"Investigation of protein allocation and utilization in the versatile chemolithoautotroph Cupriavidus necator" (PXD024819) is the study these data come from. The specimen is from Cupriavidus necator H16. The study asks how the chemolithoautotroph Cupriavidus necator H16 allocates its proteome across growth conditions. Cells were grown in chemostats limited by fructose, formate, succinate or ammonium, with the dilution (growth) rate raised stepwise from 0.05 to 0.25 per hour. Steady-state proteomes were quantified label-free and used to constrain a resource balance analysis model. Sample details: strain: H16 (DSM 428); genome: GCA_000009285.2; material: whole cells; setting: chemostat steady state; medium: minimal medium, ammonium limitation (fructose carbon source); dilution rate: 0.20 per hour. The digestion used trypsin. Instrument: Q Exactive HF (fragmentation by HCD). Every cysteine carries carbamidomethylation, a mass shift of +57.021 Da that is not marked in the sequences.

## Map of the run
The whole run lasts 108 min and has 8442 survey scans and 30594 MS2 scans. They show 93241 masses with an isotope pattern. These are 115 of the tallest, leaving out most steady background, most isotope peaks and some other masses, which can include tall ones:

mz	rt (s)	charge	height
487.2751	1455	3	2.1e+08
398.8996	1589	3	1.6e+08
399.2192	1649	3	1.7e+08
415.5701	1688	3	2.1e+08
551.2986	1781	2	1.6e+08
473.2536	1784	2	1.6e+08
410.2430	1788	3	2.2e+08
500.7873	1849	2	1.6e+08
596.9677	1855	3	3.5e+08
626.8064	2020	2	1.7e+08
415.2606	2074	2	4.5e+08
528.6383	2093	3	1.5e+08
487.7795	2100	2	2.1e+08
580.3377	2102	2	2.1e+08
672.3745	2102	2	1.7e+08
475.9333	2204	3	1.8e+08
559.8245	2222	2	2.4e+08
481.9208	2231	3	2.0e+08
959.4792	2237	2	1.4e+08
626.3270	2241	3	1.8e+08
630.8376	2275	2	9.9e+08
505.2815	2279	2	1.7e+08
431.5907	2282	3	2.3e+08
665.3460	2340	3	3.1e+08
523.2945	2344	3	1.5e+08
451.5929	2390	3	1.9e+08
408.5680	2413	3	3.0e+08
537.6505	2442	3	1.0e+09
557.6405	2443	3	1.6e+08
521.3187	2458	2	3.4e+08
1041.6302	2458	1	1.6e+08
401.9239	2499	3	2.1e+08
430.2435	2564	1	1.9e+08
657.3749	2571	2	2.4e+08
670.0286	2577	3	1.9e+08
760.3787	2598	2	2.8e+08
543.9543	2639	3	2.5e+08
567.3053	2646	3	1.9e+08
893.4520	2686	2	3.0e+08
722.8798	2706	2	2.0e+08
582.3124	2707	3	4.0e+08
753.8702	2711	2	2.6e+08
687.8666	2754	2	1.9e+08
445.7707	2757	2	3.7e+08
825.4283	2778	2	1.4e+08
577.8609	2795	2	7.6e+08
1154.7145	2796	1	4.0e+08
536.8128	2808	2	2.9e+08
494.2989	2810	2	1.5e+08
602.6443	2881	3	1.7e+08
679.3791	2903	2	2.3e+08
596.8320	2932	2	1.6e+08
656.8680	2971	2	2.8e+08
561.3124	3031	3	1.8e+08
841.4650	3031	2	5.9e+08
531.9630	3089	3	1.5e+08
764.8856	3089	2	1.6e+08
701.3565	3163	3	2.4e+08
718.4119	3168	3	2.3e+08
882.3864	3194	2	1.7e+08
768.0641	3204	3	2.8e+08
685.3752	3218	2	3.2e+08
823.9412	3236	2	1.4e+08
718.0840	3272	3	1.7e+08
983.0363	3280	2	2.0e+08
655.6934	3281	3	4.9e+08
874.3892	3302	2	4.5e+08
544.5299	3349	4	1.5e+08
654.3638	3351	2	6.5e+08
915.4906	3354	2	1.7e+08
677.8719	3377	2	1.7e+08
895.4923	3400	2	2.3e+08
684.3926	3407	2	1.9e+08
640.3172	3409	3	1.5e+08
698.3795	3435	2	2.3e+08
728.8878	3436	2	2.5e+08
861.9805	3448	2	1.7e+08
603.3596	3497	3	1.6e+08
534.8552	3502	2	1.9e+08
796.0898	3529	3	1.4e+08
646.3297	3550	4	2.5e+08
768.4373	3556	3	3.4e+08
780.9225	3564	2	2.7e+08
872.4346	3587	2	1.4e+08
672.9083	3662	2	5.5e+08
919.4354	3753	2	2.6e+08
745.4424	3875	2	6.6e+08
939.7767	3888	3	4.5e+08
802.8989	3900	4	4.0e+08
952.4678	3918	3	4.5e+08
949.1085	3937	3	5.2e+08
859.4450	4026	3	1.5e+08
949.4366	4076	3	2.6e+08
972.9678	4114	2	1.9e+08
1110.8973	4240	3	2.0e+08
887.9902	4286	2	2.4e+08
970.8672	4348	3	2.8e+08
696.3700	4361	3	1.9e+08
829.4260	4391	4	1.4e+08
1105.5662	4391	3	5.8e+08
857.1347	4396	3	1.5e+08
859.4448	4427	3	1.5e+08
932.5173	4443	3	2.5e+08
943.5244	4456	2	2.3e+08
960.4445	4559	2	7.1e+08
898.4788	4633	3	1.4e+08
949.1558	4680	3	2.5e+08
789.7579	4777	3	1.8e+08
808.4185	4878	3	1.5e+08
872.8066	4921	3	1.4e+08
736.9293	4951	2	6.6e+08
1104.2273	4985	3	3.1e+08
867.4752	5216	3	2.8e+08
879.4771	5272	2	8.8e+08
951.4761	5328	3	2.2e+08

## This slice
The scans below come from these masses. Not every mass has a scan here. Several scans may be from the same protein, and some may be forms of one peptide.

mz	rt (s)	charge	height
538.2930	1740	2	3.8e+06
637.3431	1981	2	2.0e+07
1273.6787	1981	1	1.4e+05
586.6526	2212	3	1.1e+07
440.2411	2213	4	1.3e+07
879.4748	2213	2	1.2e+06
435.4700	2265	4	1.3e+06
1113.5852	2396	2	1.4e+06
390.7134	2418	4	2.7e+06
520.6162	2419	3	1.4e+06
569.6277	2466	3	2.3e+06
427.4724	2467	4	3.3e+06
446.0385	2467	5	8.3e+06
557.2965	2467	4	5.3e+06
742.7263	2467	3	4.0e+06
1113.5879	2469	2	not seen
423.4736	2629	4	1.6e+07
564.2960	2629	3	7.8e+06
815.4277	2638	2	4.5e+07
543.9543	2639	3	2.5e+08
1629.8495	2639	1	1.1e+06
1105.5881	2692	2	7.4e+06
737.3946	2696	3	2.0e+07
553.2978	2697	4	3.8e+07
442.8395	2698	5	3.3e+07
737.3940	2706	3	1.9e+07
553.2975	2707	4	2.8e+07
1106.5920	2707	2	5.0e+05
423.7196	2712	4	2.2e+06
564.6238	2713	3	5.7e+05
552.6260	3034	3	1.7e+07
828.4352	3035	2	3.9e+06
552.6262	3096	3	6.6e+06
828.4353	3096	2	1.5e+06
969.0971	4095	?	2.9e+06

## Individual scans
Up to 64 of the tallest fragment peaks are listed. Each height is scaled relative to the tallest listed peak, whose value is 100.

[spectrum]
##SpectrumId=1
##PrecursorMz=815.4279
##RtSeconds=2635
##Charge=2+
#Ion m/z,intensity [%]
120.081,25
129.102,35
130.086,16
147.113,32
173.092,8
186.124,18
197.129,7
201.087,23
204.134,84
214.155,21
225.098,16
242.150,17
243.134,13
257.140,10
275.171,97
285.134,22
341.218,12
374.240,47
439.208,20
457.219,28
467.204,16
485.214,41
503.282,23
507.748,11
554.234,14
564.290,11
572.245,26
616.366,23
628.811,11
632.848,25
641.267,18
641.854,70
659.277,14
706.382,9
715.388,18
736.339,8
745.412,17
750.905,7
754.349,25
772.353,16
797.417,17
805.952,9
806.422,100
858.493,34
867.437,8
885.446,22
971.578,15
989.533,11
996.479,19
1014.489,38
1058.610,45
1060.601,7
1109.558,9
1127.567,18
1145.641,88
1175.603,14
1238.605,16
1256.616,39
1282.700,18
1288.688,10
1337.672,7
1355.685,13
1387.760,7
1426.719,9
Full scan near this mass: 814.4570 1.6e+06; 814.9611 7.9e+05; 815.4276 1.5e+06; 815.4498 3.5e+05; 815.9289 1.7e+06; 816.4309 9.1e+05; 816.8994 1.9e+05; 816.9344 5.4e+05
Peak assignments: {"147.113": "y1 +K", "204.134": "y2 +G", "275.171": "y3 +A", "374.240": "y4 +V", "503.282": "y5 +E", "616.366": "y6 +L", "745.412": "y7 +E", "858.493": "y8 +L", "971.578": "y9 +I", "1058.610": "y10 +S", "1145.641": "y11 +S", "1282.700": "y12 +H", "641.854": "y12++", "715.388": "y13++ +F", "750.905": "y14++ +A", "201.087": "b2 +EA", "485.214": "b4 +FH", "572.245": "b5 +S", "659.277": "b6 +S", "885.446": "b8 +IL", "1014.489": "b9 +E", "507.748": "b9++", "1127.567": "b10 +L", "564.290": "b10++", "1256.616": "b11 +E", "628.811": "b11++", "1355.685": "b12 +V", "1426.719": "b13 +A", "129.102": "y1-H2O", "130.086": "y1-NH3", "186.124": "y2-H2O", "632.848": "y12-H2O++", "706.382": "y13-H2O++", "467.204": "b4-H2O", "554.234": "b5-H2O", "641.267": "b6-H2O", "754.349": "b7-H2O", "867.437": "b8-H2O", "996.479": "b9-H2O", "1109.558": "b10-H2O", "1238.605": "b11-H2O", "1337.672": "b12-H2O", "173.092": "a2", "457.219": "a4", "806.422": "parent-H2O++", "225.098": "internal HS", "243.134": "internal LE", "257.140": "internal FH-CO", "285.134": "internal FH", "120.081": "immonium F"}
Peptide candidates:
  EAFHSSILELEVAGK [99%]
From: Large ribosomal subunit protein bL25 (rplY, Q0KEP9)

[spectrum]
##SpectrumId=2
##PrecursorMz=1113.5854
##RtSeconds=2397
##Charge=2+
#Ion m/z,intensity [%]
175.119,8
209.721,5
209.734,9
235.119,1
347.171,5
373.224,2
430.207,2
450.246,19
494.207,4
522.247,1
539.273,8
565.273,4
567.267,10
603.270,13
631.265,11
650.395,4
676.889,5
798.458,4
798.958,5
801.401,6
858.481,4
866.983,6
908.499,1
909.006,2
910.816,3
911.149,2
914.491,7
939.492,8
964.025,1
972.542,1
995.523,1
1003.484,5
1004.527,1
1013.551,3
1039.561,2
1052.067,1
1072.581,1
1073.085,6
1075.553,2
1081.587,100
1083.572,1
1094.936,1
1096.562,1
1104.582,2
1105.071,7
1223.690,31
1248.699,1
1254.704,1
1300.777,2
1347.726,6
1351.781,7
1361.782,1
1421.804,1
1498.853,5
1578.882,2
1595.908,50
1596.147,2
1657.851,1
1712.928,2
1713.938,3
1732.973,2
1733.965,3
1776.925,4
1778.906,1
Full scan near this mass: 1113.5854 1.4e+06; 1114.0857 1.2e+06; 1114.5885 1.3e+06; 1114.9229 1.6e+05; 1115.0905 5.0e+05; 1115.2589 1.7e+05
Peak assignments: {"175.119": "y1 +R", "450.246": "y3 +FQ", "565.273": "y4 +D", "801.401": "y6 +HV", "914.491": "y7 +L", "1013.551": "y8 +V", "1223.690": "y10 +PL", "1351.781": "y11 +K", "1498.853": "y12 +F", "1595.908": "y13 +P", "798.458": "y13++", "1732.973": "y14 +H", "866.983": "y14++", "1004.527": "y16++ +QM(ox)", "347.171": "b3 +AFQ", "494.207": "b4 +M(ox)", "631.265": "b5 +H", "1003.484": "b8 +PFK", "1776.925": "b15", "1578.882": "y13-NH3", "858.481": "y14-NH3++", "430.207": "b4-CH4SO", "567.267": "b5-CH4SO", "1361.782": "b12-CH4SO", "1712.928": "b15-CH4SO", "603.270": "a5", "1081.587": "parent-CH4SO++", "1104.582": "parent-H2O++", "1105.071": "parent-NH3++", "235.119": "internal HP", "373.224": "internal PFK", "798.958": "y13++ M+1", "1713.938": "b15-CH4SO M+1", "1733.965": "y14 M+1"}
Peptide candidates:
  AFQM(ox)HPFKPLVLHVDFQR [99%]
From: Large ribosomal subunit protein bL25 (rplY, Q0KEP9)

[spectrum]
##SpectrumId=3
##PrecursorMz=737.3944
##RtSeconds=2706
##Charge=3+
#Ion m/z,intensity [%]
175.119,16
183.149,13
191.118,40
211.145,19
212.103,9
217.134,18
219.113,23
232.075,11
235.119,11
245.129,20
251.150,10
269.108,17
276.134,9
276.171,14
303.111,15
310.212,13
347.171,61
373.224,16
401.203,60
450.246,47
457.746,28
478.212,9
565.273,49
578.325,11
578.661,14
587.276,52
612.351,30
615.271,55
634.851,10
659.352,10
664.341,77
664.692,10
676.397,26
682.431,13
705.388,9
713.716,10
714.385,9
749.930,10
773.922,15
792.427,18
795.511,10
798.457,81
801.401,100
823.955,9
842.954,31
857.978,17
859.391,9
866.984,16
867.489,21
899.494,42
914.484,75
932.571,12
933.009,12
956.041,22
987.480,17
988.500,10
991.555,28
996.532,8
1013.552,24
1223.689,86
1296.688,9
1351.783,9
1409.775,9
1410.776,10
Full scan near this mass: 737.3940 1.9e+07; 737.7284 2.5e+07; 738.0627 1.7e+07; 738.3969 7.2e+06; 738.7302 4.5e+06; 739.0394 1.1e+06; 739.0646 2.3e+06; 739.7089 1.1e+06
Compared with scan 2, the neutral mass is about 15.99 Da lighter. Shared peaks include scan 2's y4, y6, y7, y8, y10, y11, y13++ and y14++. Shifted by that mass, divided by the ion's charge: that scan's b4 to 478.212, b5 to 615.271, b8 to 987.480, y16++ to 996.532.
Peak assignments: {"175.119": "y1 +R", "450.246": "y3 +FQ", "565.273": "y4 +D", "664.341": "y5 +V", "801.401": "y6 +H", "401.203": "y6++", "914.484": "y7 +L", "457.746": "y7++", "1013.552": "y8 +V", "1223.689": "y10 +PL", "612.351": "y10++", "1351.783": "y11 +K", "676.397": "y11++", "749.930": "y12++ +F", "798.457": "y13++ +P", "866.984": "y14++ +H", "996.532": "y16++ +QM", "664.692": "y16+++", "713.716": "y17+++ +F", "219.113": "b2 +AF", "347.171": "b3 +Q", "478.212": "b4 +M", "615.271": "b5 +H", "859.391": "b7 +PF", "987.480": "b8 +K", "1296.688": "b11 +PLV", "1409.775": "b12 +L", "705.388": "b12++", "773.922": "b13++ +H", "857.978": "y14-H2O++", "191.118": "a2", "587.276": "a5", "183.149": "internal PL-CO", "211.145": "internal PL", "217.134": "internal PF-CO", "235.119": "internal HP", "245.129": "internal PF", "251.150": "internal LH", "269.108": "internal MH", "276.134": "internal FQ", "276.171": "internal FK", "310.212": "internal PLV", "373.224": "internal PFK", "682.431": "internal PFKPLV", "867.489": "y14++ M+1", "1410.776": "b12 M+1"}
Peptide candidates:
  AFQMHPFKPLVLHVDFQR [99%]
From: Large ribosomal subunit protein bL25 (rplY, Q0KEP9)

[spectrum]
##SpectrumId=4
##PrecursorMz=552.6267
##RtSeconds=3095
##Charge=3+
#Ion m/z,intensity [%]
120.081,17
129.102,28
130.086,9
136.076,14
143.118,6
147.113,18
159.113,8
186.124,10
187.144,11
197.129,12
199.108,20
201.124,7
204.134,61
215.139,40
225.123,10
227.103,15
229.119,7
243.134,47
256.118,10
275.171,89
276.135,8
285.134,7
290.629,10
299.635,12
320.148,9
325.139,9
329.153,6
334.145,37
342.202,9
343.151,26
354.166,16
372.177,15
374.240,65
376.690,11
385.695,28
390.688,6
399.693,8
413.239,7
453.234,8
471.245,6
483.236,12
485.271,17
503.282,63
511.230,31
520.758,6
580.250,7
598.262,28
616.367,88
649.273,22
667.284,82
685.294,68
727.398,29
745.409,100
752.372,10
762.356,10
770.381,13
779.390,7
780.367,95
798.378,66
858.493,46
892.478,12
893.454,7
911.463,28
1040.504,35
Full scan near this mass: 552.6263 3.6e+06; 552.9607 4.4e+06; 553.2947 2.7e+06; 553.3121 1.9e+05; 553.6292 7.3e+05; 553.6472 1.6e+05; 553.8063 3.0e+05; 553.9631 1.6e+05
Against scan 1, this peptide measures about 26.02 Da heavier. The peaks in common include scan 1's y1, y2, y3, y4, y5, y6, y7 and y8. Moved by the same mass: scan 1's b2 to 227.103, b4 to 511.230, b5 to 598.262, b6 to 685.294, b8 to 911.463.
Peak assignments: {"147.113": "y1 +K", "204.134": "y2 +G", "275.171": "y3 +A", "374.240": "y4 +V", "503.282": "y5 +E", "616.367": "y6 +L", "745.409": "y7 +E", "858.493": "y8 +L", "227.103": "b2 +(+26)-EA", "511.230": "b4 +FH", "256.118": "b4++", "598.262": "b5 +S", "299.635": "b5++", "685.294": "b6 +S", "343.151": "b6++", "798.378": "b7 +I", "399.693": "b7++", "911.463": "b8 +L", "1040.504": "b9 +E", "520.758": "b9++", "129.102": "y1-H2O", "130.086": "y1-NH3", "186.124": "y2-H2O", "485.271": "y5-H2O", "727.398": "y7-H2O", "580.250": "b5-H2O", "290.629": "b5-H2O++", "667.284": "b6-H2O", "334.145": "b6-H2O++", "780.367": "b7-H2O", "390.688": "b7-H2O++", "893.454": "b8-H2O", "199.108": "a2", "483.236": "a4", "770.381": "a7", "201.124": "internal SI", "215.139": "internal LE-CO", "225.123": "internal LE-H2O", "229.119": "internal EV", "243.134": "internal LE", "285.134": "internal FH", "342.202": "internal LEV", "354.166": "internal ELE-H2O", "372.177": "internal ELE", "413.239": "internal LEVA", "471.245": "internal ELEV", "120.081": "immonium F"}
Peptide candidates:
  (+26)-EAFHSSILELEVAGK [85%]
From: Large ribosomal subunit protein bL25 (rplY, Q0KEP9)

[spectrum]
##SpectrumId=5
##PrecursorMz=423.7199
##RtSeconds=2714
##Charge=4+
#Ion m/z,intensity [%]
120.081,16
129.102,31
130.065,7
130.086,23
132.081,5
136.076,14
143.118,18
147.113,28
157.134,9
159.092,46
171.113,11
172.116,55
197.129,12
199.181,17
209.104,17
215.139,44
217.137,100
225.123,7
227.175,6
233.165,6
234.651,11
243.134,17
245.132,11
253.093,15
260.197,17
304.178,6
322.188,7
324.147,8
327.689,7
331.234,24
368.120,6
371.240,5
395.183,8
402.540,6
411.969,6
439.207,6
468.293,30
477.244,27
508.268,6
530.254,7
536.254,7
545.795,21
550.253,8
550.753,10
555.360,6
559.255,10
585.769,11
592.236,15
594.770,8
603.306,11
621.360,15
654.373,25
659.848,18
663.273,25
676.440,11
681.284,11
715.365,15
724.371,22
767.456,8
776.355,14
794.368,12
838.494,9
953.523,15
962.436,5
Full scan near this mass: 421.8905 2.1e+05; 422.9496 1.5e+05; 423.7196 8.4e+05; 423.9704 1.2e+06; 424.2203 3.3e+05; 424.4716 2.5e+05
Peak assignments: {"147.113": "y1 +K", "260.197": "y2 +L", "331.234": "y3 +A", "468.293": "y4 +H", "234.651": "y4++", "654.373": "y5 +W", "327.689": "y5++", "767.456": "y6 +L", "838.494": "y7 +A", "953.523": "y8 +N(deam)", "545.795": "y9++ +H", "603.306": "y10++ +D", "402.540": "y10+++", "659.848": "y11++ +L", "724.371": "y12++ +E", "245.132": "b2 +MI", "129.102": "y1-H2O", "130.086": "y1-NH3", "715.365": "y12-H2O++", "217.137": "a2", "209.104": "internal HA", "215.139": "internal IE-CO", "225.123": "internal IE-H2O", "243.134": "internal IE", "253.093": "internal DH", "322.188": "internal HAL", "324.147": "internal WH", "368.120": "internal DHN(deam)", "395.183": "internal WHA", "508.268": "internal ALWH", "159.092": "immonium W"}
Peptide candidates:
  MIELDHN(deam)ALWHALK [99%]
From: Large ribosomal subunit protein bL25 (rplY, Q0KEP9)

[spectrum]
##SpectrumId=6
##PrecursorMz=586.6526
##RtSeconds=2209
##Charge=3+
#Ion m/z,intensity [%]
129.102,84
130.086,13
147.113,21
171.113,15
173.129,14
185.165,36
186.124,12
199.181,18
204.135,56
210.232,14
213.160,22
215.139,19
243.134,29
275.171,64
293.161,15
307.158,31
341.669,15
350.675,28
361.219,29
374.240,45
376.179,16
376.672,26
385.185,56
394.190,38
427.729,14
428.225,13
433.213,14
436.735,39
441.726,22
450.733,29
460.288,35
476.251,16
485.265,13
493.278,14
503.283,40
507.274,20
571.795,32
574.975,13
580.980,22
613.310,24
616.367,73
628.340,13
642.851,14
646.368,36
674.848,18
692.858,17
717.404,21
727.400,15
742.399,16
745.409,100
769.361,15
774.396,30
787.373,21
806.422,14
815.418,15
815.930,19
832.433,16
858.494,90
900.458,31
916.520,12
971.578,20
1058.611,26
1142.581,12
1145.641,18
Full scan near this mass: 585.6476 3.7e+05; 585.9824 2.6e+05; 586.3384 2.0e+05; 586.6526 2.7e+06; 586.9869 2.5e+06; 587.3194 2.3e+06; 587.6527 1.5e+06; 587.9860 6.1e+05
Compared with scan 1, the neutral mass is about 128.09 Da heavier. Recurring here: scan 1's y4, y5, y6, y7, y8, y9, y10 and y11. Moved by the same mass, divided by the ion's charge: that scan's b4 to 613.310 (b5 here), b6 to 787.373 (b7 here), b9 to 1142.581 (b10 here), b9++ to 571.795 (b10++ here), b10++ to 628.340 (b11++ here).
Peak assignments: {"147.113": "y1 +K", "204.135": "y2 +G", "275.171": "y3 +A", "374.240": "y4 +V", "503.283": "y5 +E", "616.367": "y6 +L", "745.409": "y7 +E", "858.494": "y8 +L", "971.578": "y9 +I", "1058.611": "y10 +S", "1145.641": "y11 +S", "476.251": "b4", "613.310": "b5 +H", "307.158": "b5++", "350.675": "b6++ +S", "787.373": "b7 +S", "394.190": "b7++", "900.458": "b8 +I", "450.733": "b8++", "507.274": "b9++ +L", "1142.581": "b10 +E", "571.795": "b10++", "628.340": "b11++ +L", "692.858": "b12++ +E", "742.399": "b13++ +V", "806.422": "b15++ +AG", "129.102": "y1-H2O", "130.086": "y1-NH3", "186.124": "y2-H2O", "727.400": "y7-H2O", "341.669": "b6-H2O++", "769.361": "b7-H2O", "385.185": "b7-H2O++", "441.726": "b8-H2O++", "580.980": "parent-NH3+++", "171.113": "internal VA", "215.139": "internal LE-CO", "243.134": "internal LE", "485.265": "internal LELE"}
Peptide candidates:
  KEAFHSSILELEVAGK [99%]
From: Large ribosomal subunit protein bL25 (rplY, Q0KEP9)

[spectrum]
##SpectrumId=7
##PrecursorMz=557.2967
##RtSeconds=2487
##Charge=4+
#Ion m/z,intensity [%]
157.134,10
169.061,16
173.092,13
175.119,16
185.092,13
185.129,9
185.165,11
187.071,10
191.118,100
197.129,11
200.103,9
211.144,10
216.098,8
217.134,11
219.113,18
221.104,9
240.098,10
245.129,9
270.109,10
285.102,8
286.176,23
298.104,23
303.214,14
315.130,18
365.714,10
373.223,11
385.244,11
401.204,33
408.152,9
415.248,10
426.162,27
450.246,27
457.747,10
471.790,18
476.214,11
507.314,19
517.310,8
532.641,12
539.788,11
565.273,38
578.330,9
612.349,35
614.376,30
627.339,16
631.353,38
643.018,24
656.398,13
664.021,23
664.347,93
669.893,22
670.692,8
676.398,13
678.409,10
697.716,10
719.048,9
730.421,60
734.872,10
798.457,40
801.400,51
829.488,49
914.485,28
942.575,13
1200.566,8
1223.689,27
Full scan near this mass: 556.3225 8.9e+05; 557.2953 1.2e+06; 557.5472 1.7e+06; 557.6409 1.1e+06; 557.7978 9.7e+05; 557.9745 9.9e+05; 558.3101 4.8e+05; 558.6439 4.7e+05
Same neutral mass as scan 2, in a different charge state. Recurring here: scan 2's y1, y3, y4, y6, y7, y10 and y13++.
Peak assignments: {"175.119": "y1 +R", "450.246": "y3 +FQ", "565.273": "y4 +D", "664.347": "y5 +V", "801.400": "y6 +H", "401.204": "y6++", "914.485": "y7 +L", "457.747": "y7++", "1223.689": "y10 +PLV", "612.349": "y10++", "676.398": "y11++ +K", "798.457": "y13++ +PF", "532.641": "y13+++", "578.330": "y14+++ +H", "627.339": "y15+++ +M(ox)", "719.048": "y17+++ +FQ", "219.113": "b2 +AF", "191.118": "a2", "211.144": "internal PL", "217.134": "internal PF-CO", "245.129": "internal PF", "285.102": "internal M(ox)H", "373.223": "internal PFK"}
Peptide candidates:
  AFQM(ox)HPFKPLVLHVDFQR [99%]
From: Large ribosomal subunit protein bL25 (rplY, Q0KEP9)
Probable second peptide in the scan: EGEQITALVVNVDRK (3+, m/z 557.64): b2 187.071, y2 303.214, y4 517.310, y5 631.353, y6 730.421, y7 829.488, y8 942.575

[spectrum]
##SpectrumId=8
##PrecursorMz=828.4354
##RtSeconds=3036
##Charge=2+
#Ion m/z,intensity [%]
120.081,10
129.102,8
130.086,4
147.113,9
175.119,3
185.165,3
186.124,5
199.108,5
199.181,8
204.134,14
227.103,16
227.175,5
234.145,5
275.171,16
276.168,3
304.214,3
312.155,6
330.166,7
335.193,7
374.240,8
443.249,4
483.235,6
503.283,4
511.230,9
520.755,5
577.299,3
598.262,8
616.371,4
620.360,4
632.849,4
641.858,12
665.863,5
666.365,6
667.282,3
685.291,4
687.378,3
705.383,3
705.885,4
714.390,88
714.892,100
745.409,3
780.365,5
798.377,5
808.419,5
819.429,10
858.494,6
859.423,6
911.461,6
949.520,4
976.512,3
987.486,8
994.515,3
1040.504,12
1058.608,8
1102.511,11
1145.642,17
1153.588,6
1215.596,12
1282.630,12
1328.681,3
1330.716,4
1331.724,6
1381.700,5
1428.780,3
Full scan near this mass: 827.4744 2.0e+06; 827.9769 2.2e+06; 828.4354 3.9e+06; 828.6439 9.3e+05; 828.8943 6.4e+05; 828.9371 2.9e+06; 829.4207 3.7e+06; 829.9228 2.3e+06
The same neutral mass as scan 4, in a different charge state. Shared peaks include scan 4's y1, y2, y3, y4, y5, y6, y7 and y8.
Peak assignments: {"147.113": "y1 +K", "204.134": "y2 +G", "275.171": "y3 +A", "374.240": "y4 +V", "503.283": "y5 +E", "616.371": "y6 +L", "745.409": "y7 +E", "858.494": "y8 +L", "1058.608": "y10 +SI", "1145.642": "y11 +S", "641.858": "y12++ +H", "227.103": "b2 +(+26)-EA", "511.230": "b4 +FH", "598.262": "b5 +S", "685.291": "b6 +S", "798.377": "b7 +I", "911.461": "b8 +L", "1040.504": "b9 +E", "520.755": "b9++", "1153.588": "b10 +L", "577.299": "b10++", "1282.630": "b11 +E", "1381.700": "b12 +V", "129.102": "y1-H2O", "130.086": "y1-NH3", "186.124": "y2-H2O", "632.849": "y12-H2O++", "667.282": "b6-H2O", "780.365": "b7-H2O", "199.108": "a2", "483.235": "a4", "819.429": "parent-H2O++", "443.249": "internal SILE", "120.081": "immonium F"}
Peptide candidates:
  (+26)-EAFHSSILELEVAGK [85%]
From: Large ribosomal subunit protein bL25 (rplY, Q0KEP9)

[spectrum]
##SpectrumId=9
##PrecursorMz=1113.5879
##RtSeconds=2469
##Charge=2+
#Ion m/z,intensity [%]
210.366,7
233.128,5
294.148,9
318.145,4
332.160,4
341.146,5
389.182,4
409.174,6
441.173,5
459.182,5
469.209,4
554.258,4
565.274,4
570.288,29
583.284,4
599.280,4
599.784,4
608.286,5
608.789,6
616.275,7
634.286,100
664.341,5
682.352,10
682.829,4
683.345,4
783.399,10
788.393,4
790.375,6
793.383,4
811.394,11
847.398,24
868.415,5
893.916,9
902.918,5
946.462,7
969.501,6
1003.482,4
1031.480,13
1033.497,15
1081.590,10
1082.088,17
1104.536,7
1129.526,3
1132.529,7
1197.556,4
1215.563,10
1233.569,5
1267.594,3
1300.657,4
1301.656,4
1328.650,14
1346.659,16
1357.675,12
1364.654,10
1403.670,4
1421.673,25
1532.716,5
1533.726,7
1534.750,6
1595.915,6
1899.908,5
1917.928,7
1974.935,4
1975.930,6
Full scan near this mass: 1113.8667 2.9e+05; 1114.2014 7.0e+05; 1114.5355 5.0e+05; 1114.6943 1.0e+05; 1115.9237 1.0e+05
The same precursor as scan 2. The peaks in common include that scan's b8, y4 and y13.
Peak assignments: {"565.274": "y4", "664.341": "y5 +V", "1595.915": "y13", "1003.482": "b8", "783.399": "y6-H2O", "1081.590": "parent-CH4SO++", "1082.088": "parent-CH4SO++ M+1"}
Peptide candidates:
  AFQM(ox)HPFKPLVLHVDFQR [60%]
From: Large ribosomal subunit protein bL25 (rplY, Q0KEP9), if the peptide is right
Probable second peptide in the scan: VGSHTTVEGYTTIGEGNTIGPYASVGGVPQDM(ox)K (3+, m/z 1113.53): y2 294.148, y3 409.174, b6 583.284, y5 634.286, b7 682.352, y7 790.375, b8 811.394, y8 847.398, b9 868.415, y9 946.462, b10 1031.480, y10 1033.497, y11 1104.536, b11 1132.529, b12 1233.569, y12 1267.594, b13 1346.659, y13 1364.654, y14 1421.673, b15 1532.716, y15 1534.750, b19 1917.928, b20 1974.935

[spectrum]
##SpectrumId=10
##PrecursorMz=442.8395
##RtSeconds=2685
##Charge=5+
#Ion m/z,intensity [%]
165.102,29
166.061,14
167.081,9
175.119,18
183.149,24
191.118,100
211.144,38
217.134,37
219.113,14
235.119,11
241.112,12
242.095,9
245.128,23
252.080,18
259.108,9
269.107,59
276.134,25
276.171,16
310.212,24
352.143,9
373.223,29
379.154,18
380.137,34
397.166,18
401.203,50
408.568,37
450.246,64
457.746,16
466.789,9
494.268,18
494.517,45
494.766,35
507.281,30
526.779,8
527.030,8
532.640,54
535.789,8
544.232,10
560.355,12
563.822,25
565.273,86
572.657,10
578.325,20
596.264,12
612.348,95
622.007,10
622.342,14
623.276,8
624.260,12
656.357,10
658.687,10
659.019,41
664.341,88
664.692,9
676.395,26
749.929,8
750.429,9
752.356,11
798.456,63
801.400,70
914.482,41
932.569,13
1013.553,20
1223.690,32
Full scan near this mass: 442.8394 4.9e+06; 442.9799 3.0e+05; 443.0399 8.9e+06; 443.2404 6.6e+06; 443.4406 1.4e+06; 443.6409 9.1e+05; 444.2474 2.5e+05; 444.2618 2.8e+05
Same neutral mass as scan 3, in a different charge state and at about the same time. Shared peaks include that scan's y7++, y8, y10, y10++, y11++, y12++, y13++ and y16+++.
Peak assignments: {"175.119": "y1 +R", "450.246": "y3 +FQ", "565.273": "y4 +D", "664.341": "y5 +V", "801.400": "y6 +H", "401.203": "y6++", "914.482": "y7 +L", "457.746": "y7++", "1013.553": "y8 +V", "507.281": "y8++", "563.822": "y9++ +L", "1223.690": "y10 +P", "612.348": "y10++", "408.568": "y10+++", "676.395": "y11++ +K", "749.929": "y12++ +F", "798.456": "y13++ +P", "532.640": "y13+++", "578.325": "y14+++ +H", "622.007": "y15+++ +M", "664.692": "y16+++ +Q", "219.113": "b2 +AF", "191.118": "a2", "183.149": "internal PL-CO", "211.144": "internal PL", "217.134": "internal PF-CO", "235.119": "internal HP", "241.112": "internal MH-CO", "245.128": "internal PF", "269.107": "internal MH", "276.134": "internal FQ", "276.171": "internal FK", "310.212": "internal PLV", "373.223": "internal PFK", "397.166": "internal QMH", "544.232": "internal FQMH", "560.355": "internal PLVLH", "622.342": "y15+++ M+1", "750.429": "y12++ M+1"}
Peptide candidates:
  AFQMHPFKPLVLHVDFQR [99%]
From: Large ribosomal subunit protein bL25 (rplY, Q0KEP9)

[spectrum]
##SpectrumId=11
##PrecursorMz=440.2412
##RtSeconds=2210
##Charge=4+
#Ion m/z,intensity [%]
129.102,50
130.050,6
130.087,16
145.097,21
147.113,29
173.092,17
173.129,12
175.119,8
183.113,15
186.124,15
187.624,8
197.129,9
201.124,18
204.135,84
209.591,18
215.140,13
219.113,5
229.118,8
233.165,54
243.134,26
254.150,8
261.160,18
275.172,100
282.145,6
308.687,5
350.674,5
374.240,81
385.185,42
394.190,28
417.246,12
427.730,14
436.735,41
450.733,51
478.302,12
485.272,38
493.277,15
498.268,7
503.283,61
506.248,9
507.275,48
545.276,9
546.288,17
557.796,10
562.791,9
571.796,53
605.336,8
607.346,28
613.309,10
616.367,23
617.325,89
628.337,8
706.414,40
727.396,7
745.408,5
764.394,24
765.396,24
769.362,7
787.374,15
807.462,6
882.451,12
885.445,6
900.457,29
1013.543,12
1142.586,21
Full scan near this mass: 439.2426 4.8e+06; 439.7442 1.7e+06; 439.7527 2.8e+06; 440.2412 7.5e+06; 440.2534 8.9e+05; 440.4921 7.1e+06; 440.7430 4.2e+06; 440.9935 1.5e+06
Same neutral mass as scan 6, in a different charge state and at about the same time. The peaks in common include scan 6's b11++, y1, y2, y3, y4, y5, y6 and y7.
Peak assignments: {"147.113": "y1 +K", "204.135": "y2 +G", "275.172": "y3 +A", "374.240": "y4 +V", "187.624": "y4++", "503.283": "y5 +E", "616.367": "y6 +L", "308.687": "y6++", "745.408": "y7 +E", "613.309": "b5", "350.674": "b6++ +S", "787.374": "b7 +S", "394.190": "b7++", "900.457": "b8 +I", "450.733": "b8++", "1013.543": "b9 +L", "507.275": "b9++", "1142.586": "b10 +E", "571.796": "b10++", "628.337": "b11++ +L", "129.102": "y1-H2O", "130.087": "y1-NH3", "186.124": "y2-H2O", "485.272": "y5-H2O", "727.396": "y7-H2O", "769.362": "b7-H2O", "385.185": "b7-H2O++", "882.451": "b8-H2O", "498.268": "b9-H2O++", "562.791": "b10-H2O++", "173.129": "internal SI-CO", "183.113": "internal SI-H2O", "201.124": "internal SI", "215.140": "internal LE-CO", "219.113": "internal AF", "229.118": "internal EV", "243.134": "internal LE"}
Peptide candidates:
  KEAFHSSILELEVAGK [99%]
From: Large ribosomal subunit protein bL25 (rplY, Q0KEP9)
Probable second peptide in the scan: ATVEFALK (2+, m/z 439.75): b2 173.092, y4 478.302, y5 607.346, y6 706.414, y7 807.462

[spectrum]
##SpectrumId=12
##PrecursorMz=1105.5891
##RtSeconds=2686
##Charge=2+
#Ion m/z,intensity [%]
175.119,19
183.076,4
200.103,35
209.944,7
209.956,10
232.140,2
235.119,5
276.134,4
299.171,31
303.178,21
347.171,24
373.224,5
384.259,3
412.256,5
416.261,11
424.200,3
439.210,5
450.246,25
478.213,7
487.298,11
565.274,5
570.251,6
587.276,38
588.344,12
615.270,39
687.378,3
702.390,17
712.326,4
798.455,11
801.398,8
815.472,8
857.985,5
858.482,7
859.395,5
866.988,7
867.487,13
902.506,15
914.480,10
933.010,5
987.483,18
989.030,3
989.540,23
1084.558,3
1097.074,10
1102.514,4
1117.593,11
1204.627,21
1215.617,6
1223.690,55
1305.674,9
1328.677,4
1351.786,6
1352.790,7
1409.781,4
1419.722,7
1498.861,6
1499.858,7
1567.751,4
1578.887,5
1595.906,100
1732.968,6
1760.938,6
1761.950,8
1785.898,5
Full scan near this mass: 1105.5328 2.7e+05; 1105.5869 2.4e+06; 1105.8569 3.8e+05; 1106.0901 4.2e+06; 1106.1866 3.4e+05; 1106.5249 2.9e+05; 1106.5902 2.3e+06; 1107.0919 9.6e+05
The same neutral mass as scan 3, at another charge and at about the same time. The peaks in common include scan 3's y3, y4, y6, y7, y10, y11, y13++ and y14++.
Peak assignments: {"175.119": "y1 +R", "303.178": "y2 +Q", "450.246": "y3 +F", "565.274": "y4 +D", "801.398": "y6 +HV", "914.480": "y7 +L", "1223.690": "y10 +PLV", "1351.786": "y11 +K", "1498.861": "y12 +F", "1595.906": "y13 +P", "798.455": "y13++", "1732.968": "y14 +H", "866.988": "y14++", "347.171": "b3 +AFQ", "478.213": "b4 +M", "615.270": "b5 +H", "712.326": "b6 +P", "859.395": "b7 +F", "987.483": "b8 +K", "1409.781": "b12", "1760.938": "b15 +HVD", "1578.887": "y13-NH3", "857.985": "y14-H2O++", "858.482": "y14-NH3++", "587.276": "a5", "1097.074": "parent-NH3++", "235.119": "internal HP", "276.134": "internal FQ", "373.224": "internal PFK", "867.487": "y14++ M+1", "1352.790": "y11 M+1", "1499.858": "y12 M+1", "1761.950": "b15 M+1"}
Peptide candidates:
  AFQMHPFKPLVLHVDFQR [98%]
From: Large ribosomal subunit protein bL25 (rplY, Q0KEP9)

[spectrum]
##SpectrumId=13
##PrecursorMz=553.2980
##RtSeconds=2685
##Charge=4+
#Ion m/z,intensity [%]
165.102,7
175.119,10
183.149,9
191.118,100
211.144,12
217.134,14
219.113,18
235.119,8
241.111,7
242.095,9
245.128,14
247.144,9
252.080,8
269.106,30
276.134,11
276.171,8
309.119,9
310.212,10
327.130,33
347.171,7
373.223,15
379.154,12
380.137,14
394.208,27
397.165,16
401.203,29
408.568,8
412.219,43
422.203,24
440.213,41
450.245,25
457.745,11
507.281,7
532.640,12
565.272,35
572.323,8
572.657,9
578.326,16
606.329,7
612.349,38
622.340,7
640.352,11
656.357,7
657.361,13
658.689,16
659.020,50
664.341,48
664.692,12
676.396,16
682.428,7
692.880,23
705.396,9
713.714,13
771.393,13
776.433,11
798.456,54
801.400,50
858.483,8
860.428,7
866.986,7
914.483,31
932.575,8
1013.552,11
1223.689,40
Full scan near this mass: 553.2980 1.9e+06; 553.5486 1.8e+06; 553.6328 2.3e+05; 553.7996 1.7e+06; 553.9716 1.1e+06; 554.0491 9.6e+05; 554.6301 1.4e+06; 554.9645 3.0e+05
The same neutral mass as scan 12, in a different charge state and at about the same time. Recurring here: scan 12's y1, y3, y4, y6, y7, y10, y13++ and y14++.
Peak assignments: {"175.119": "y1 +R", "450.245": "y3 +FQ", "565.272": "y4 +D", "664.341": "y5 +V", "801.400": "y6 +H", "401.203": "y6++", "914.483": "y7 +L", "457.745": "y7++", "1013.552": "y8 +V", "507.281": "y8++", "1223.689": "y10 +PL", "612.349": "y10++", "408.568": "y10+++", "676.396": "y11++ +K", "798.456": "y13++ +PF", "532.640": "y13+++", "866.986": "y14++ +H", "578.326": "y14+++", "664.692": "y16+++ +QM", "713.714": "y17+++ +F", "219.113": "b2 +AF", "347.171": "b3 +Q", "705.396": "b12++", "191.118": "a2", "183.149": "internal PL-CO", "211.144": "internal PL", "217.134": "internal PF-CO", "235.119": "internal HP", "241.111": "internal MH-CO", "245.128": "internal PF", "269.106": "internal MH", "276.134": "internal FQ", "276.171": "internal FK", "310.212": "internal PLV", "373.223": "internal PFK", "397.165": "internal QMH", "682.428": "internal PFKPLV"}
Peptide candidates:
  AFQMHPFKPLVLHVDFQR [99%]
From: Large ribosomal subunit protein bL25 (rplY, Q0KEP9)
Probable second peptide in the scan: GRLGANAMLAVSMAVAK (3+, m/z 553.97): y6 606.329, b7 640.352, b8 771.393, y8 776.433

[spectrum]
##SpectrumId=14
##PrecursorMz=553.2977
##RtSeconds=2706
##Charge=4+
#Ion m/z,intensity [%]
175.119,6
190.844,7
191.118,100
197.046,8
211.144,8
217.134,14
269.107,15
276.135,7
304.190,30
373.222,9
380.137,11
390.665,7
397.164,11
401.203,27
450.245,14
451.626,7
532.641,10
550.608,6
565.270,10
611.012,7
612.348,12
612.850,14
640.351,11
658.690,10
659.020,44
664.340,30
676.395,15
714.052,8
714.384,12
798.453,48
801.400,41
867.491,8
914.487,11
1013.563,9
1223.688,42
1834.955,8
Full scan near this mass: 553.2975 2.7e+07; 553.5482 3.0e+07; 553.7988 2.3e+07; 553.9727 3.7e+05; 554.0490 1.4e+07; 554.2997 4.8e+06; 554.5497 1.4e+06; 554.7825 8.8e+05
The same neutral mass as scan 3, in a different charge state and at about the same time. Shared peaks include scan 3's y5, y6, y6++, y7, y10, y10++, y11++ and y13++.
Peak assignments: {"175.119": "y1 +R", "450.245": "y3 +FQ", "565.270": "y4 +D", "664.340": "y5 +V", "801.400": "y6 +H", "401.203": "y6++", "914.487": "y7 +L", "1223.688": "y10 +PLV", "612.348": "y10++", "676.395": "y11++ +K", "798.453": "y13++ +PF", "532.641": "y13+++", "191.118": "a2", "211.144": "internal PL", "269.107": "internal MH", "276.135": "internal FQ", "373.222": "internal PFK", "397.164": "internal QMH", "612.850": "y10++ M+1"}
Peptide candidates:
  AFQMHPFKPLVLHVDFQR [99%]
From: Large ribosomal subunit protein bL25 (rplY, Q0KEP9)

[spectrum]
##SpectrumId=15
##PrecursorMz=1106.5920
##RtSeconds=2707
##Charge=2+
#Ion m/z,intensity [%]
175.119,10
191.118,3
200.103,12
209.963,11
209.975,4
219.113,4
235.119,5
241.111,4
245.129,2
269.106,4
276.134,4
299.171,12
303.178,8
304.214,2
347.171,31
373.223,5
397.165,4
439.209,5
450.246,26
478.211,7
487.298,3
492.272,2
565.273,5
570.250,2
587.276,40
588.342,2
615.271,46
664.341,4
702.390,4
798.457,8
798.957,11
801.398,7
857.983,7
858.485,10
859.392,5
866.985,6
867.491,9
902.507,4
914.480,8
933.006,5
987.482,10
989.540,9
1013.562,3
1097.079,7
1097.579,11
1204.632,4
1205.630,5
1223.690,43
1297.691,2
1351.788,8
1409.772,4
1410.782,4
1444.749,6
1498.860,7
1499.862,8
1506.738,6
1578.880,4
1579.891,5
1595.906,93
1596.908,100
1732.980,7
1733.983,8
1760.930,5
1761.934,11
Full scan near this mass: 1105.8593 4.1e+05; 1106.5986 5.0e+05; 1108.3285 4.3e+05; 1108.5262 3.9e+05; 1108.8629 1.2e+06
Peak assignments: {"175.119": "y1 +R", "303.178": "y2 +Q", "450.246": "y3 +F", "565.273": "y4 +D", "664.341": "y5 +V", "801.398": "y6 +H", "914.480": "y7 +L", "1013.562": "y8 +V", "1223.690": "y10 +PL", "1351.788": "y11 +K", "1498.860": "y12 +F", "1595.906": "y13 +P", "798.457": "y13++", "866.985": "y14++ +H", "219.113": "b2 +AF", "347.171": "b3 +Q", "478.211": "b4 +M", "615.271": "b5 +H", "859.392": "b7 +PF", "987.482": "b8 +K", "1409.772": "b12", "1760.930": "b15 +HVD", "1578.880": "y13-NH3", "857.983": "y14-H2O++", "191.118": "a2", "587.276": "a5", "1097.079": "parent-NH3++", "235.119": "internal HP", "241.111": "internal MH-CO", "245.129": "internal PF", "269.106": "internal MH", "276.134": "internal FQ", "373.223": "internal PFK", "397.165": "internal QMH", "798.957": "y13++ M+1", "858.485": "y14-H2O++ M+1", "867.491": "y14++ M+1", "1097.579": "parent-NH3++ M+1", "1410.782": "b12 M+1", "1499.862": "y12 M+1", "1579.891": "y13-NH3 M+1", "1596.908": "y13 M+1", "1761.934": "b15 M+1"}
Peptide candidates:
  AFQMHPFKPLVLHVDFQR isolated at M+2 [99%]
From: Large ribosomal subunit protein bL25 (rplY, Q0KEP9)

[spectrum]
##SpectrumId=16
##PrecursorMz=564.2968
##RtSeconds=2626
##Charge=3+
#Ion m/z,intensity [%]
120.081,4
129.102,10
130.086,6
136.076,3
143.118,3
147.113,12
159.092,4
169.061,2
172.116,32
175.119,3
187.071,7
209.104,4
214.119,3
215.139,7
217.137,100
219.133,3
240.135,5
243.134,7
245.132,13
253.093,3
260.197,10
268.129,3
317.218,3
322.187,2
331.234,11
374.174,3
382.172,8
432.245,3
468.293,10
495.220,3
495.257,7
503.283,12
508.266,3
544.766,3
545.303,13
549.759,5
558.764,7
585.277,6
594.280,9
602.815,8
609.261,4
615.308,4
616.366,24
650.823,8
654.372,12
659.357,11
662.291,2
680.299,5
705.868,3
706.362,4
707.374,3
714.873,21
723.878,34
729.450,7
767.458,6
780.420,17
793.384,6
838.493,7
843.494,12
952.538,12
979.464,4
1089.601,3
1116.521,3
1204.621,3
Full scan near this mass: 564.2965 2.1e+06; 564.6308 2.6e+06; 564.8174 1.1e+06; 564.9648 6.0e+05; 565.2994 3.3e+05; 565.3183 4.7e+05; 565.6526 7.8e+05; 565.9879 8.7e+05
Against scan 5, the neutral mass is about 0.98 Da lighter. Recurring here: scan 5's b2, y1, y2, y3, y4, y5, y6 and y7. Shifted by that mass, divided by the ion's charge: scan 5's y8 to 952.538, y9++ to 545.303, y10++ to 602.815, y11++ to 659.357, y12++ to 723.878.
Peak assignments: {"147.113": "y1 +K", "260.197": "y2 +L", "331.234": "y3 +A", "468.293": "y4 +H", "654.372": "y5 +W", "767.458": "y6 +L", "838.493": "y7 +A", "952.538": "y8 +N", "1089.601": "y9 +H", "545.303": "y9++", "1204.621": "y10 +D", "602.815": "y10++", "659.357": "y11++ +L", "723.878": "y12++ +E", "780.420": "y13++ +I", "245.132": "b2 +MI", "374.174": "b3 +E", "129.102": "y1-H2O", "130.086": "y1-NH3", "714.873": "y12-H2O++", "217.137": "a2", "209.104": "internal HA", "215.139": "internal IE-CO", "243.134": "internal IE", "253.093": "internal DH", "322.187": "internal HAL", "495.220": "internal ELDH", "508.266": "internal ALWH", "159.092": "immonium W"}
Peptide candidates:
  MIELDHNALWHALK [99%]
From: Large ribosomal subunit protein bL25 (rplY, Q0KEP9)

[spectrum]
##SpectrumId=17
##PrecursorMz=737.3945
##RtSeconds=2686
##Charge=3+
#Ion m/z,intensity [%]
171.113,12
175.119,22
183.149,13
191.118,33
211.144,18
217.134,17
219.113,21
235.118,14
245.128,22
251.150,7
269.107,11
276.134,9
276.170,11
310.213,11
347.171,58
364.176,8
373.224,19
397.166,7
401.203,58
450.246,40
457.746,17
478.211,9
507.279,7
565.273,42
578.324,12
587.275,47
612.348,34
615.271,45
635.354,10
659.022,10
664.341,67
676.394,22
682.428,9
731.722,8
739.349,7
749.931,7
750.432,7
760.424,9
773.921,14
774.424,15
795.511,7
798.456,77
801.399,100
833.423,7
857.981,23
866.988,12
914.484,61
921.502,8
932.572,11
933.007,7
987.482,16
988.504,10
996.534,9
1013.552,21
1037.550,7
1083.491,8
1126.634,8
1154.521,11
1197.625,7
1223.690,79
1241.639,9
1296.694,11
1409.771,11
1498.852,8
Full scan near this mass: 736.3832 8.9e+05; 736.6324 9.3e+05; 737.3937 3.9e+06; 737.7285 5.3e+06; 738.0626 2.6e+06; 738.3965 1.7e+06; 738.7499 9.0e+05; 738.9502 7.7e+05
The same neutral mass as scan 14, at another charge and at about the same time. Shared peaks include that scan's y5, y6, y6++, y7, y10, y10++, y11++ and y13++.
Peak assignments: {"175.119": "y1 +R", "450.246": "y3 +FQ", "565.273": "y4 +D", "664.341": "y5 +V", "801.399": "y6 +H", "401.203": "y6++", "914.484": "y7 +L", "457.746": "y7++", "1013.552": "y8 +V", "507.279": "y8++", "1126.634": "y9 +L", "1223.690": "y10 +P", "612.348": "y10++", "676.394": "y11++ +K", "1498.852": "y12 +F", "749.931": "y12++", "798.456": "y13++ +P", "866.988": "y14++ +H", "996.534": "y16++ +QM", "219.113": "b2 +AF", "347.171": "b3 +Q", "478.211": "b4 +M", "615.271": "b5 +H", "987.482": "b8 +PFK", "1197.625": "b10 +PL", "1296.694": "b11 +V", "1409.771": "b12 +L", "773.921": "b13++ +H", "857.981": "y14-H2O++", "191.118": "a2", "587.275": "a5", "731.722": "parent-NH3+++", "183.149": "internal PL-CO", "211.144": "internal PL", "217.134": "internal PF-CO", "235.118": "internal HP", "245.128": "internal PF", "251.150": "internal LH", "269.107": "internal MH", "276.134": "internal FQ", "276.170": "internal FK", "310.213": "internal PLV", "373.224": "internal PFK", "397.166": "internal QMH", "682.428": "internal PFKPLV", "750.432": "y12++ M+1", "774.424": "b13++ M+1"}
Peptide candidates:
  AFQMHPFKPLVLHVDFQR [99%]
From: Large ribosomal subunit protein bL25 (rplY, Q0KEP9)

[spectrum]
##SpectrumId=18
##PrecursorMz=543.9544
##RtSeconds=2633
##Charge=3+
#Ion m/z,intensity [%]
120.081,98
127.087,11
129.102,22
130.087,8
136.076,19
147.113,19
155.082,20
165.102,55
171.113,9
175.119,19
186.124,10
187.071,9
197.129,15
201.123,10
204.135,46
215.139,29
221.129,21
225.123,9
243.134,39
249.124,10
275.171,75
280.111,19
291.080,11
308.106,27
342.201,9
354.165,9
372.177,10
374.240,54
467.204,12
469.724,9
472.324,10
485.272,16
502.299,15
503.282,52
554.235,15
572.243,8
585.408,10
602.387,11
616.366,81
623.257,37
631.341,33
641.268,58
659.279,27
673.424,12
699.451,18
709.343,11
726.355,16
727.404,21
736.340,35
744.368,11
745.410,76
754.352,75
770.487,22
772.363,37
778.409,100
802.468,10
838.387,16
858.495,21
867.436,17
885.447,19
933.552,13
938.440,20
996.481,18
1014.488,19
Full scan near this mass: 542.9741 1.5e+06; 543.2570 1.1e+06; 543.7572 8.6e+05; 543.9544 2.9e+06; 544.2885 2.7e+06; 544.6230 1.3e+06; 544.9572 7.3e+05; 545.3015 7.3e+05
The same neutral mass as scan 1, in a different charge state and at about the same time. Shared peaks include that scan's y1, y2, y3, y4, y5, y6, y7 and y8.
Peak assignments: {"147.113": "y1 +K", "204.135": "y2 +G", "275.171": "y3 +A", "374.240": "y4 +V", "503.282": "y5 +E", "616.366": "y6 +L", "745.410": "y7 +E", "858.495": "y8 +L", "572.243": "b5", "659.279": "b6 +S", "772.363": "b7 +I", "885.447": "b8 +L", "1014.488": "b9 +E", "129.102": "y1-H2O", "130.087": "y1-NH3", "186.124": "y2-H2O", "485.272": "y5-H2O", "727.404": "y7-H2O", "467.204": "b4-H2O", "554.235": "b5-H2O", "641.268": "b6-H2O", "754.352": "b7-H2O", "867.436": "b8-H2O", "996.481": "b9-H2O", "744.368": "a7", "171.113": "internal VA", "201.123": "internal SI", "215.139": "internal LE-CO", "225.123": "internal LE-H2O", "243.134": "internal LE", "342.201": "internal LEV", "354.165": "internal ELE-H2O", "372.177": "internal ELE", "120.081": "immonium F"}
Peptide candidates:
  EAFHSSILELEVAGK [99%]
From: Large ribosomal subunit protein bL25 (rplY, Q0KEP9)

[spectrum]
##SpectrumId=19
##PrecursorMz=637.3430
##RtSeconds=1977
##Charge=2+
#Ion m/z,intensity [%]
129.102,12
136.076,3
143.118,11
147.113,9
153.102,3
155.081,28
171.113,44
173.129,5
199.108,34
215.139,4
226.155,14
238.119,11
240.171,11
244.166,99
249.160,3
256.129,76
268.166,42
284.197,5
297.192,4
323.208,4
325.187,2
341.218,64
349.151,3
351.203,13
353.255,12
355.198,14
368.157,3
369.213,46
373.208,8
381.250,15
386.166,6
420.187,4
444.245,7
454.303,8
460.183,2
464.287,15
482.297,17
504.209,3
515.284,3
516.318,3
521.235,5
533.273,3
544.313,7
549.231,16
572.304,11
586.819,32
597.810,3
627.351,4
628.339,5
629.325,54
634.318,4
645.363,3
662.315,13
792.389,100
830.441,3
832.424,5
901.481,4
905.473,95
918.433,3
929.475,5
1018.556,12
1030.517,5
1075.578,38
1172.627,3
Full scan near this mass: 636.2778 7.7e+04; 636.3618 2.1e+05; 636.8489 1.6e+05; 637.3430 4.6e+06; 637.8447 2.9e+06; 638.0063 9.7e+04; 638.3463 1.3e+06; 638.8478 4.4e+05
Peak assignments: {"147.113": "y1 +K", "244.166": "y2 +P", "373.208": "y3 +E", "444.245": "y4 +A", "515.284": "y5 +A", "572.304": "y6 +G", "629.325": "y7 +G", "792.389": "y8 +Y", "905.473": "y9 +I", "1018.556": "y10 +I", "1075.578": "y11 +G", "1172.627": "y12 +P", "586.819": "y12++", "199.108": "b2 +TP", "256.129": "b3 +G", "369.213": "b4 +I", "482.297": "b5 +I", "645.363": "b6 +Y", "830.441": "b9 +GGA", "901.481": "b10 +A", "1030.517": "b11 +E", "129.102": "y1-H2O", "226.155": "y2-H2O", "355.198": "y3-H2O", "238.119": "b3-H2O", "351.203": "b4-H2O", "464.287": "b5-H2O", "627.351": "b6-H2O", "171.113": "a2", "341.218": "a4", "454.303": "a5", "628.339": "parent-H2O++", "155.081": "internal PG", "268.166": "internal PGI", "284.197": "internal GII", "349.151": "internal YGGA", "381.250": "internal PGII", "544.313": "internal PGIIY", "136.076": "immonium Y"}
Peptide candidates:
  TPGIIYGGAAEPK [99%]
From: Large ribosomal subunit protein bL25 (rplY, Q0KEP9)

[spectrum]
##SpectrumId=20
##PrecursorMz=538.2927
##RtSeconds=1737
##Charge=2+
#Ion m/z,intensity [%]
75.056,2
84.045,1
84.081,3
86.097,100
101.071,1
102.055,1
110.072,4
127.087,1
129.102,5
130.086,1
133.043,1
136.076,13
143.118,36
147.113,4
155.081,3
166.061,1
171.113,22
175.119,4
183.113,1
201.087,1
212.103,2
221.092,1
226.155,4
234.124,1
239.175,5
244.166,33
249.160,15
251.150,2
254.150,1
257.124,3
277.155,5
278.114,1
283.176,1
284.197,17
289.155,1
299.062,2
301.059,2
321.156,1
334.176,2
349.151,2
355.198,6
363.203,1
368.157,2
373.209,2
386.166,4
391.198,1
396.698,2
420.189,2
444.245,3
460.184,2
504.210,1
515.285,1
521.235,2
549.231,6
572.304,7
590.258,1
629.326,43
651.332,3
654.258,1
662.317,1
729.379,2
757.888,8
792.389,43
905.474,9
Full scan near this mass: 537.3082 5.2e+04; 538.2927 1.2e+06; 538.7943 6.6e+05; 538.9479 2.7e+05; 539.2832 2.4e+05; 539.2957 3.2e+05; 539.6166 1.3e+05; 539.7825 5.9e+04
Against scan 19, the neutral mass is about 198.10 Da lighter. Recurring here: that scan's y2, y3, y4, y5, y6, y7, y8 and y9. Moved by the same mass: that scan's b4 to 171.113 (b2 here), b5 to 284.197 (b3 here).
Peak assignments: {"147.113": "y1 +K", "244.166": "y2 +P", "373.209": "y3 +E", "444.245": "y4 +A", "515.285": "y5 +A", "572.304": "y6 +G", "629.326": "y7 +G", "792.389": "y8 +Y", "396.698": "y8++", "905.474": "y9 +I", "171.113": "b2 +GI", "284.197": "b3 +I", "129.102": "y1-H2O", "130.086": "y1-NH3", "226.155": "y2-H2O", "355.198": "y3-H2O", "143.118": "a2", "201.087": "internal AE", "221.092": "internal YG", "249.160": "internal IY-CO", "257.124": "internal GGAA", "277.155": "internal IY", "278.114": "internal YGG", "334.176": "internal IYG", "349.151": "internal YGGA", "391.198": "internal IYGG", "84.045": "immonium E-H2O", "84.081": "immonium K-NH3", "86.097": "immonium L/I", "102.055": "immonium E", "136.076": "immonium Y"}
Peptide candidates:
  GIIYGGAAEPK [99%]
From: Large ribosomal subunit protein bL25 (rplY, Q0KEP9)

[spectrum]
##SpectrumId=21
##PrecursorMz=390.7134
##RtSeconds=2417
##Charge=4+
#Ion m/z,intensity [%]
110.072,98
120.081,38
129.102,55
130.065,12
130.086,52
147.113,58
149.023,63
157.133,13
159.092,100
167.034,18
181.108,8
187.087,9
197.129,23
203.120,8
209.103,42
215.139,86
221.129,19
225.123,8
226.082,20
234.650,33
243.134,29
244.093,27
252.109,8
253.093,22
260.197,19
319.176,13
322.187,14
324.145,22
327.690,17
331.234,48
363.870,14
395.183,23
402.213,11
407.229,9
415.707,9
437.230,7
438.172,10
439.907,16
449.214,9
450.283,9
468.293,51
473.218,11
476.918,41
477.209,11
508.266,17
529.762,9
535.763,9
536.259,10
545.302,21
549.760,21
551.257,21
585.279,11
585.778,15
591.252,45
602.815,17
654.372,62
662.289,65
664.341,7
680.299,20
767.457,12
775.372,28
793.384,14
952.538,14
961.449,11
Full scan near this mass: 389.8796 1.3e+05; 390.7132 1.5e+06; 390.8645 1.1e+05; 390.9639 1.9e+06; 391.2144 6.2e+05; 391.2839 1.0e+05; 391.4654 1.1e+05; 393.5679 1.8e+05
Compared with scan 16, this peptide measures about 131.04 Da lighter. Recurring here: scan 16's y2, y3, y4, y5, y6, y8, y9++ and y10++. Shifted by that mass: that scan's b3 to 243.134 (b2 here).
Peak assignments: {"147.113": "y1 +K", "260.197": "y2 +L", "331.234": "y3 +A", "468.293": "y4 +H", "234.650": "y4++", "654.372": "y5 +W", "327.690": "y5++", "767.457": "y6 +L", "952.538": "y8 +NA", "545.302": "y9++ +H", "363.870": "y9+++", "602.815": "y10++ +D", "402.213": "y10+++", "439.907": "y11+++ +L", "243.134": "b2 +IE", "793.384": "b7", "129.102": "y1-H2O", "130.086": "y1-NH3", "450.283": "y4-H2O", "319.176": "y5-NH3++", "225.123": "b2-H2O", "775.372": "b7-H2O", "215.139": "a2", "181.108": "internal HA-CO", "209.103": "internal HA", "252.109": "internal HN", "253.093": "internal DH", "322.187": "internal HAL", "324.145": "internal WH", "395.183": "internal WHA", "437.230": "internal LWH", "438.172": "internal DHNA", "508.266": "internal ALWH", "110.072": "immonium H", "159.092": "immonium W"}
Peptide candidates:
  IELDHNALWHALK [99%]
From: Large ribosomal subunit protein bL25 (rplY, Q0KEP9)

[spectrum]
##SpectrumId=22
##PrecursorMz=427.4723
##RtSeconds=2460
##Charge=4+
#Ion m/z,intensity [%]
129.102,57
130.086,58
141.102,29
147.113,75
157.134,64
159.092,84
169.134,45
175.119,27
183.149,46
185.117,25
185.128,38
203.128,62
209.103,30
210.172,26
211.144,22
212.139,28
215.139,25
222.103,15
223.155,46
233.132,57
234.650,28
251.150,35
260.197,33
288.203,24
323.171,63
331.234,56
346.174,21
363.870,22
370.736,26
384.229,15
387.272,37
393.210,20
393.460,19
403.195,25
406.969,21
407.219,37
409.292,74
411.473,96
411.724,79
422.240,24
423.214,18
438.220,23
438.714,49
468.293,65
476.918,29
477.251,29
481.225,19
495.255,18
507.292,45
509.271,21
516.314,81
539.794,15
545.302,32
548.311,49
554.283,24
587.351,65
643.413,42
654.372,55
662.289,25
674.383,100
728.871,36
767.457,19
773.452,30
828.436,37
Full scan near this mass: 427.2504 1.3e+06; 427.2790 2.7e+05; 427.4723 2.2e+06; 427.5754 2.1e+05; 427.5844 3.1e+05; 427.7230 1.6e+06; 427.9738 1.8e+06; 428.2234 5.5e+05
Against scan 16, this peptide measures about 15.99 Da heavier. Shared peaks include that scan's y1, y2, y3, y4, y5, y6 and y9++.
Peak assignments: {"147.113": "y1 +K", "260.197": "y2 +L", "331.234": "y3 +A", "468.293": "y4 +H", "234.650": "y4++", "654.372": "y5 +W", "767.457": "y6 +L", "384.229": "y6++", "545.302": "y9++ +HNA", "363.870": "y9+++", "129.102": "y1-H2O", "130.086": "y1-NH3", "554.283": "b5-CH4SO", "233.132": "a2", "411.473": "parent-CH4SO++++", "423.214": "parent-NH3++++", "159.092": "immonium W", "411.724": "parent-CH4SO++++ M+1"}
Peptide candidates:
  M(ox)IELDHNALWHALK [99%]
From: Large ribosomal subunit protein bL25 (rplY, Q0KEP9)

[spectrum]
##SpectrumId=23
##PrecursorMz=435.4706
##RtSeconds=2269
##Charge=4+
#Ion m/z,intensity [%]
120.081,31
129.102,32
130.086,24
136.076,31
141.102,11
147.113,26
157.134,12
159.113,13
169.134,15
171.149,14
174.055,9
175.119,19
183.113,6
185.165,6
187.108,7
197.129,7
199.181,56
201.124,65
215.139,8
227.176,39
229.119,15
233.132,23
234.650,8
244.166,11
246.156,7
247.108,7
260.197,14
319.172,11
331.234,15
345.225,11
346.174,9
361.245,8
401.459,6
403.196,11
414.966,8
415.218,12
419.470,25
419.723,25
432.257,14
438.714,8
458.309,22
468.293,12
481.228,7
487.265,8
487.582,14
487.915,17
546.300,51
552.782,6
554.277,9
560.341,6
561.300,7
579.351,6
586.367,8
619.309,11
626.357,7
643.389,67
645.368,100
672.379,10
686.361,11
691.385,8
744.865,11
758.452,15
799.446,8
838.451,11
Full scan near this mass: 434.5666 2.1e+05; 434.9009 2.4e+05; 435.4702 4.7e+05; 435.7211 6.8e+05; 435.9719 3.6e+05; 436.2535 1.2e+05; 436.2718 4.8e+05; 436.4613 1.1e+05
Peak assignments: {"147.113": "y1 +K", "260.197": "y2 +L", "331.234": "y3 +A", "468.293": "y4 +H", "234.650": "y4++", "686.361": "y5 +W(diox)", "799.446": "y6 +L", "561.300": "y9++ +HNA", "129.102": "y1-H2O", "130.086": "y1-NH3", "552.782": "y9-NH3++", "197.129": "b2-CH4SO", "233.132": "a2", "419.470": "parent-CH4SO++++", "419.723": "parent-CH4SO++++ M+1"}
Peptide candidates:
  M(ox)IELDHNALW(diox)HALK [40%]
From: Large ribosomal subunit protein bL25 (rplY, Q0KEP9), if the peptide is right

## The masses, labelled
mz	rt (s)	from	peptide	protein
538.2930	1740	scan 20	GIIYGGAAEPK	rplY
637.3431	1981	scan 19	TPGIIYGGAAEPK	rplY
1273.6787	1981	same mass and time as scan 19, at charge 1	TPGIIYGGAAEPK	rplY
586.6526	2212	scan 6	KEAFHSSILELEVAGK	rplY
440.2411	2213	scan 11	KEAFHSSILELEVAGK	rplY
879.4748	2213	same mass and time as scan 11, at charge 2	KEAFHSSILELEVAGK	rplY
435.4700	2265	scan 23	M(ox)IELDHNALW(diox)HALK (only a guess)	rplY, if the peptide is right
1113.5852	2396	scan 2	AFQM(ox)HPFKPLVLHVDFQR	rplY
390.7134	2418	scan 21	IELDHNALWHALK	rplY
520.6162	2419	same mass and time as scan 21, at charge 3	IELDHNALWHALK	rplY
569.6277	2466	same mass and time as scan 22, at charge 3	M(ox)IELDHNALWHALK	rplY
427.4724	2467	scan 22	M(ox)IELDHNALWHALK	rplY
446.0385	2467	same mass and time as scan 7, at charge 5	AFQM(ox)HPFKPLVLHVDFQR	rplY
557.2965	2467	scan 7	AFQM(ox)HPFKPLVLHVDFQR	rplY
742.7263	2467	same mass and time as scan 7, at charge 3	AFQM(ox)HPFKPLVLHVDFQR	rplY
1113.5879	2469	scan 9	AFQM(ox)HPFKPLVLHVDFQR (uncertain)	rplY, if the peptide is right
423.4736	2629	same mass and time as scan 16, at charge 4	MIELDHNALWHALK	rplY
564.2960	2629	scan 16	MIELDHNALWHALK	rplY
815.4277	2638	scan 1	EAFHSSILELEVAGK	rplY
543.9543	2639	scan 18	EAFHSSILELEVAGK	rplY
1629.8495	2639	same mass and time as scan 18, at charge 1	EAFHSSILELEVAGK	rplY
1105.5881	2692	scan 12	AFQMHPFKPLVLHVDFQR	rplY
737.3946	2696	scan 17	AFQMHPFKPLVLHVDFQR	rplY
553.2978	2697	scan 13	AFQMHPFKPLVLHVDFQR	rplY
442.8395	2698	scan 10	AFQMHPFKPLVLHVDFQR	rplY
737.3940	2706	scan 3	AFQMHPFKPLVLHVDFQR	rplY
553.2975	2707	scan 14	AFQMHPFKPLVLHVDFQR	rplY
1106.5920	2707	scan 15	AFQMHPFKPLVLHVDFQR isolated at M+2	rplY
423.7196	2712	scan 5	MIELDHN(deam)ALWHALK	rplY
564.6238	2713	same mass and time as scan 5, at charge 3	MIELDHN(deam)ALWHALK	rplY
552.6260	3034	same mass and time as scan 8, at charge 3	(+26)-EAFHSSILELEVAGK	rplY
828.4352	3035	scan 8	(+26)-EAFHSSILELEVAGK	rplY
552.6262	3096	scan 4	(+26)-EAFHSSILELEVAGK	rplY
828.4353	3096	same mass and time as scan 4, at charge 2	(+26)-EAFHSSILELEVAGK	rplY
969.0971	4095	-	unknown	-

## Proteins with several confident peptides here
- Scans 1, 2, 3, 4, 5, 6, 7, 8, 10, 11, 12, 13, 14, 15, 16, 17, 18, 19, 20, 21 and 22: 7 peptides of Large ribosomal subunit protein bL25 (rplY, Q0KEP9). These scans cover residues 25-67 and 75-92 of its 205 residues. Scans 9 and 23 may belong here too.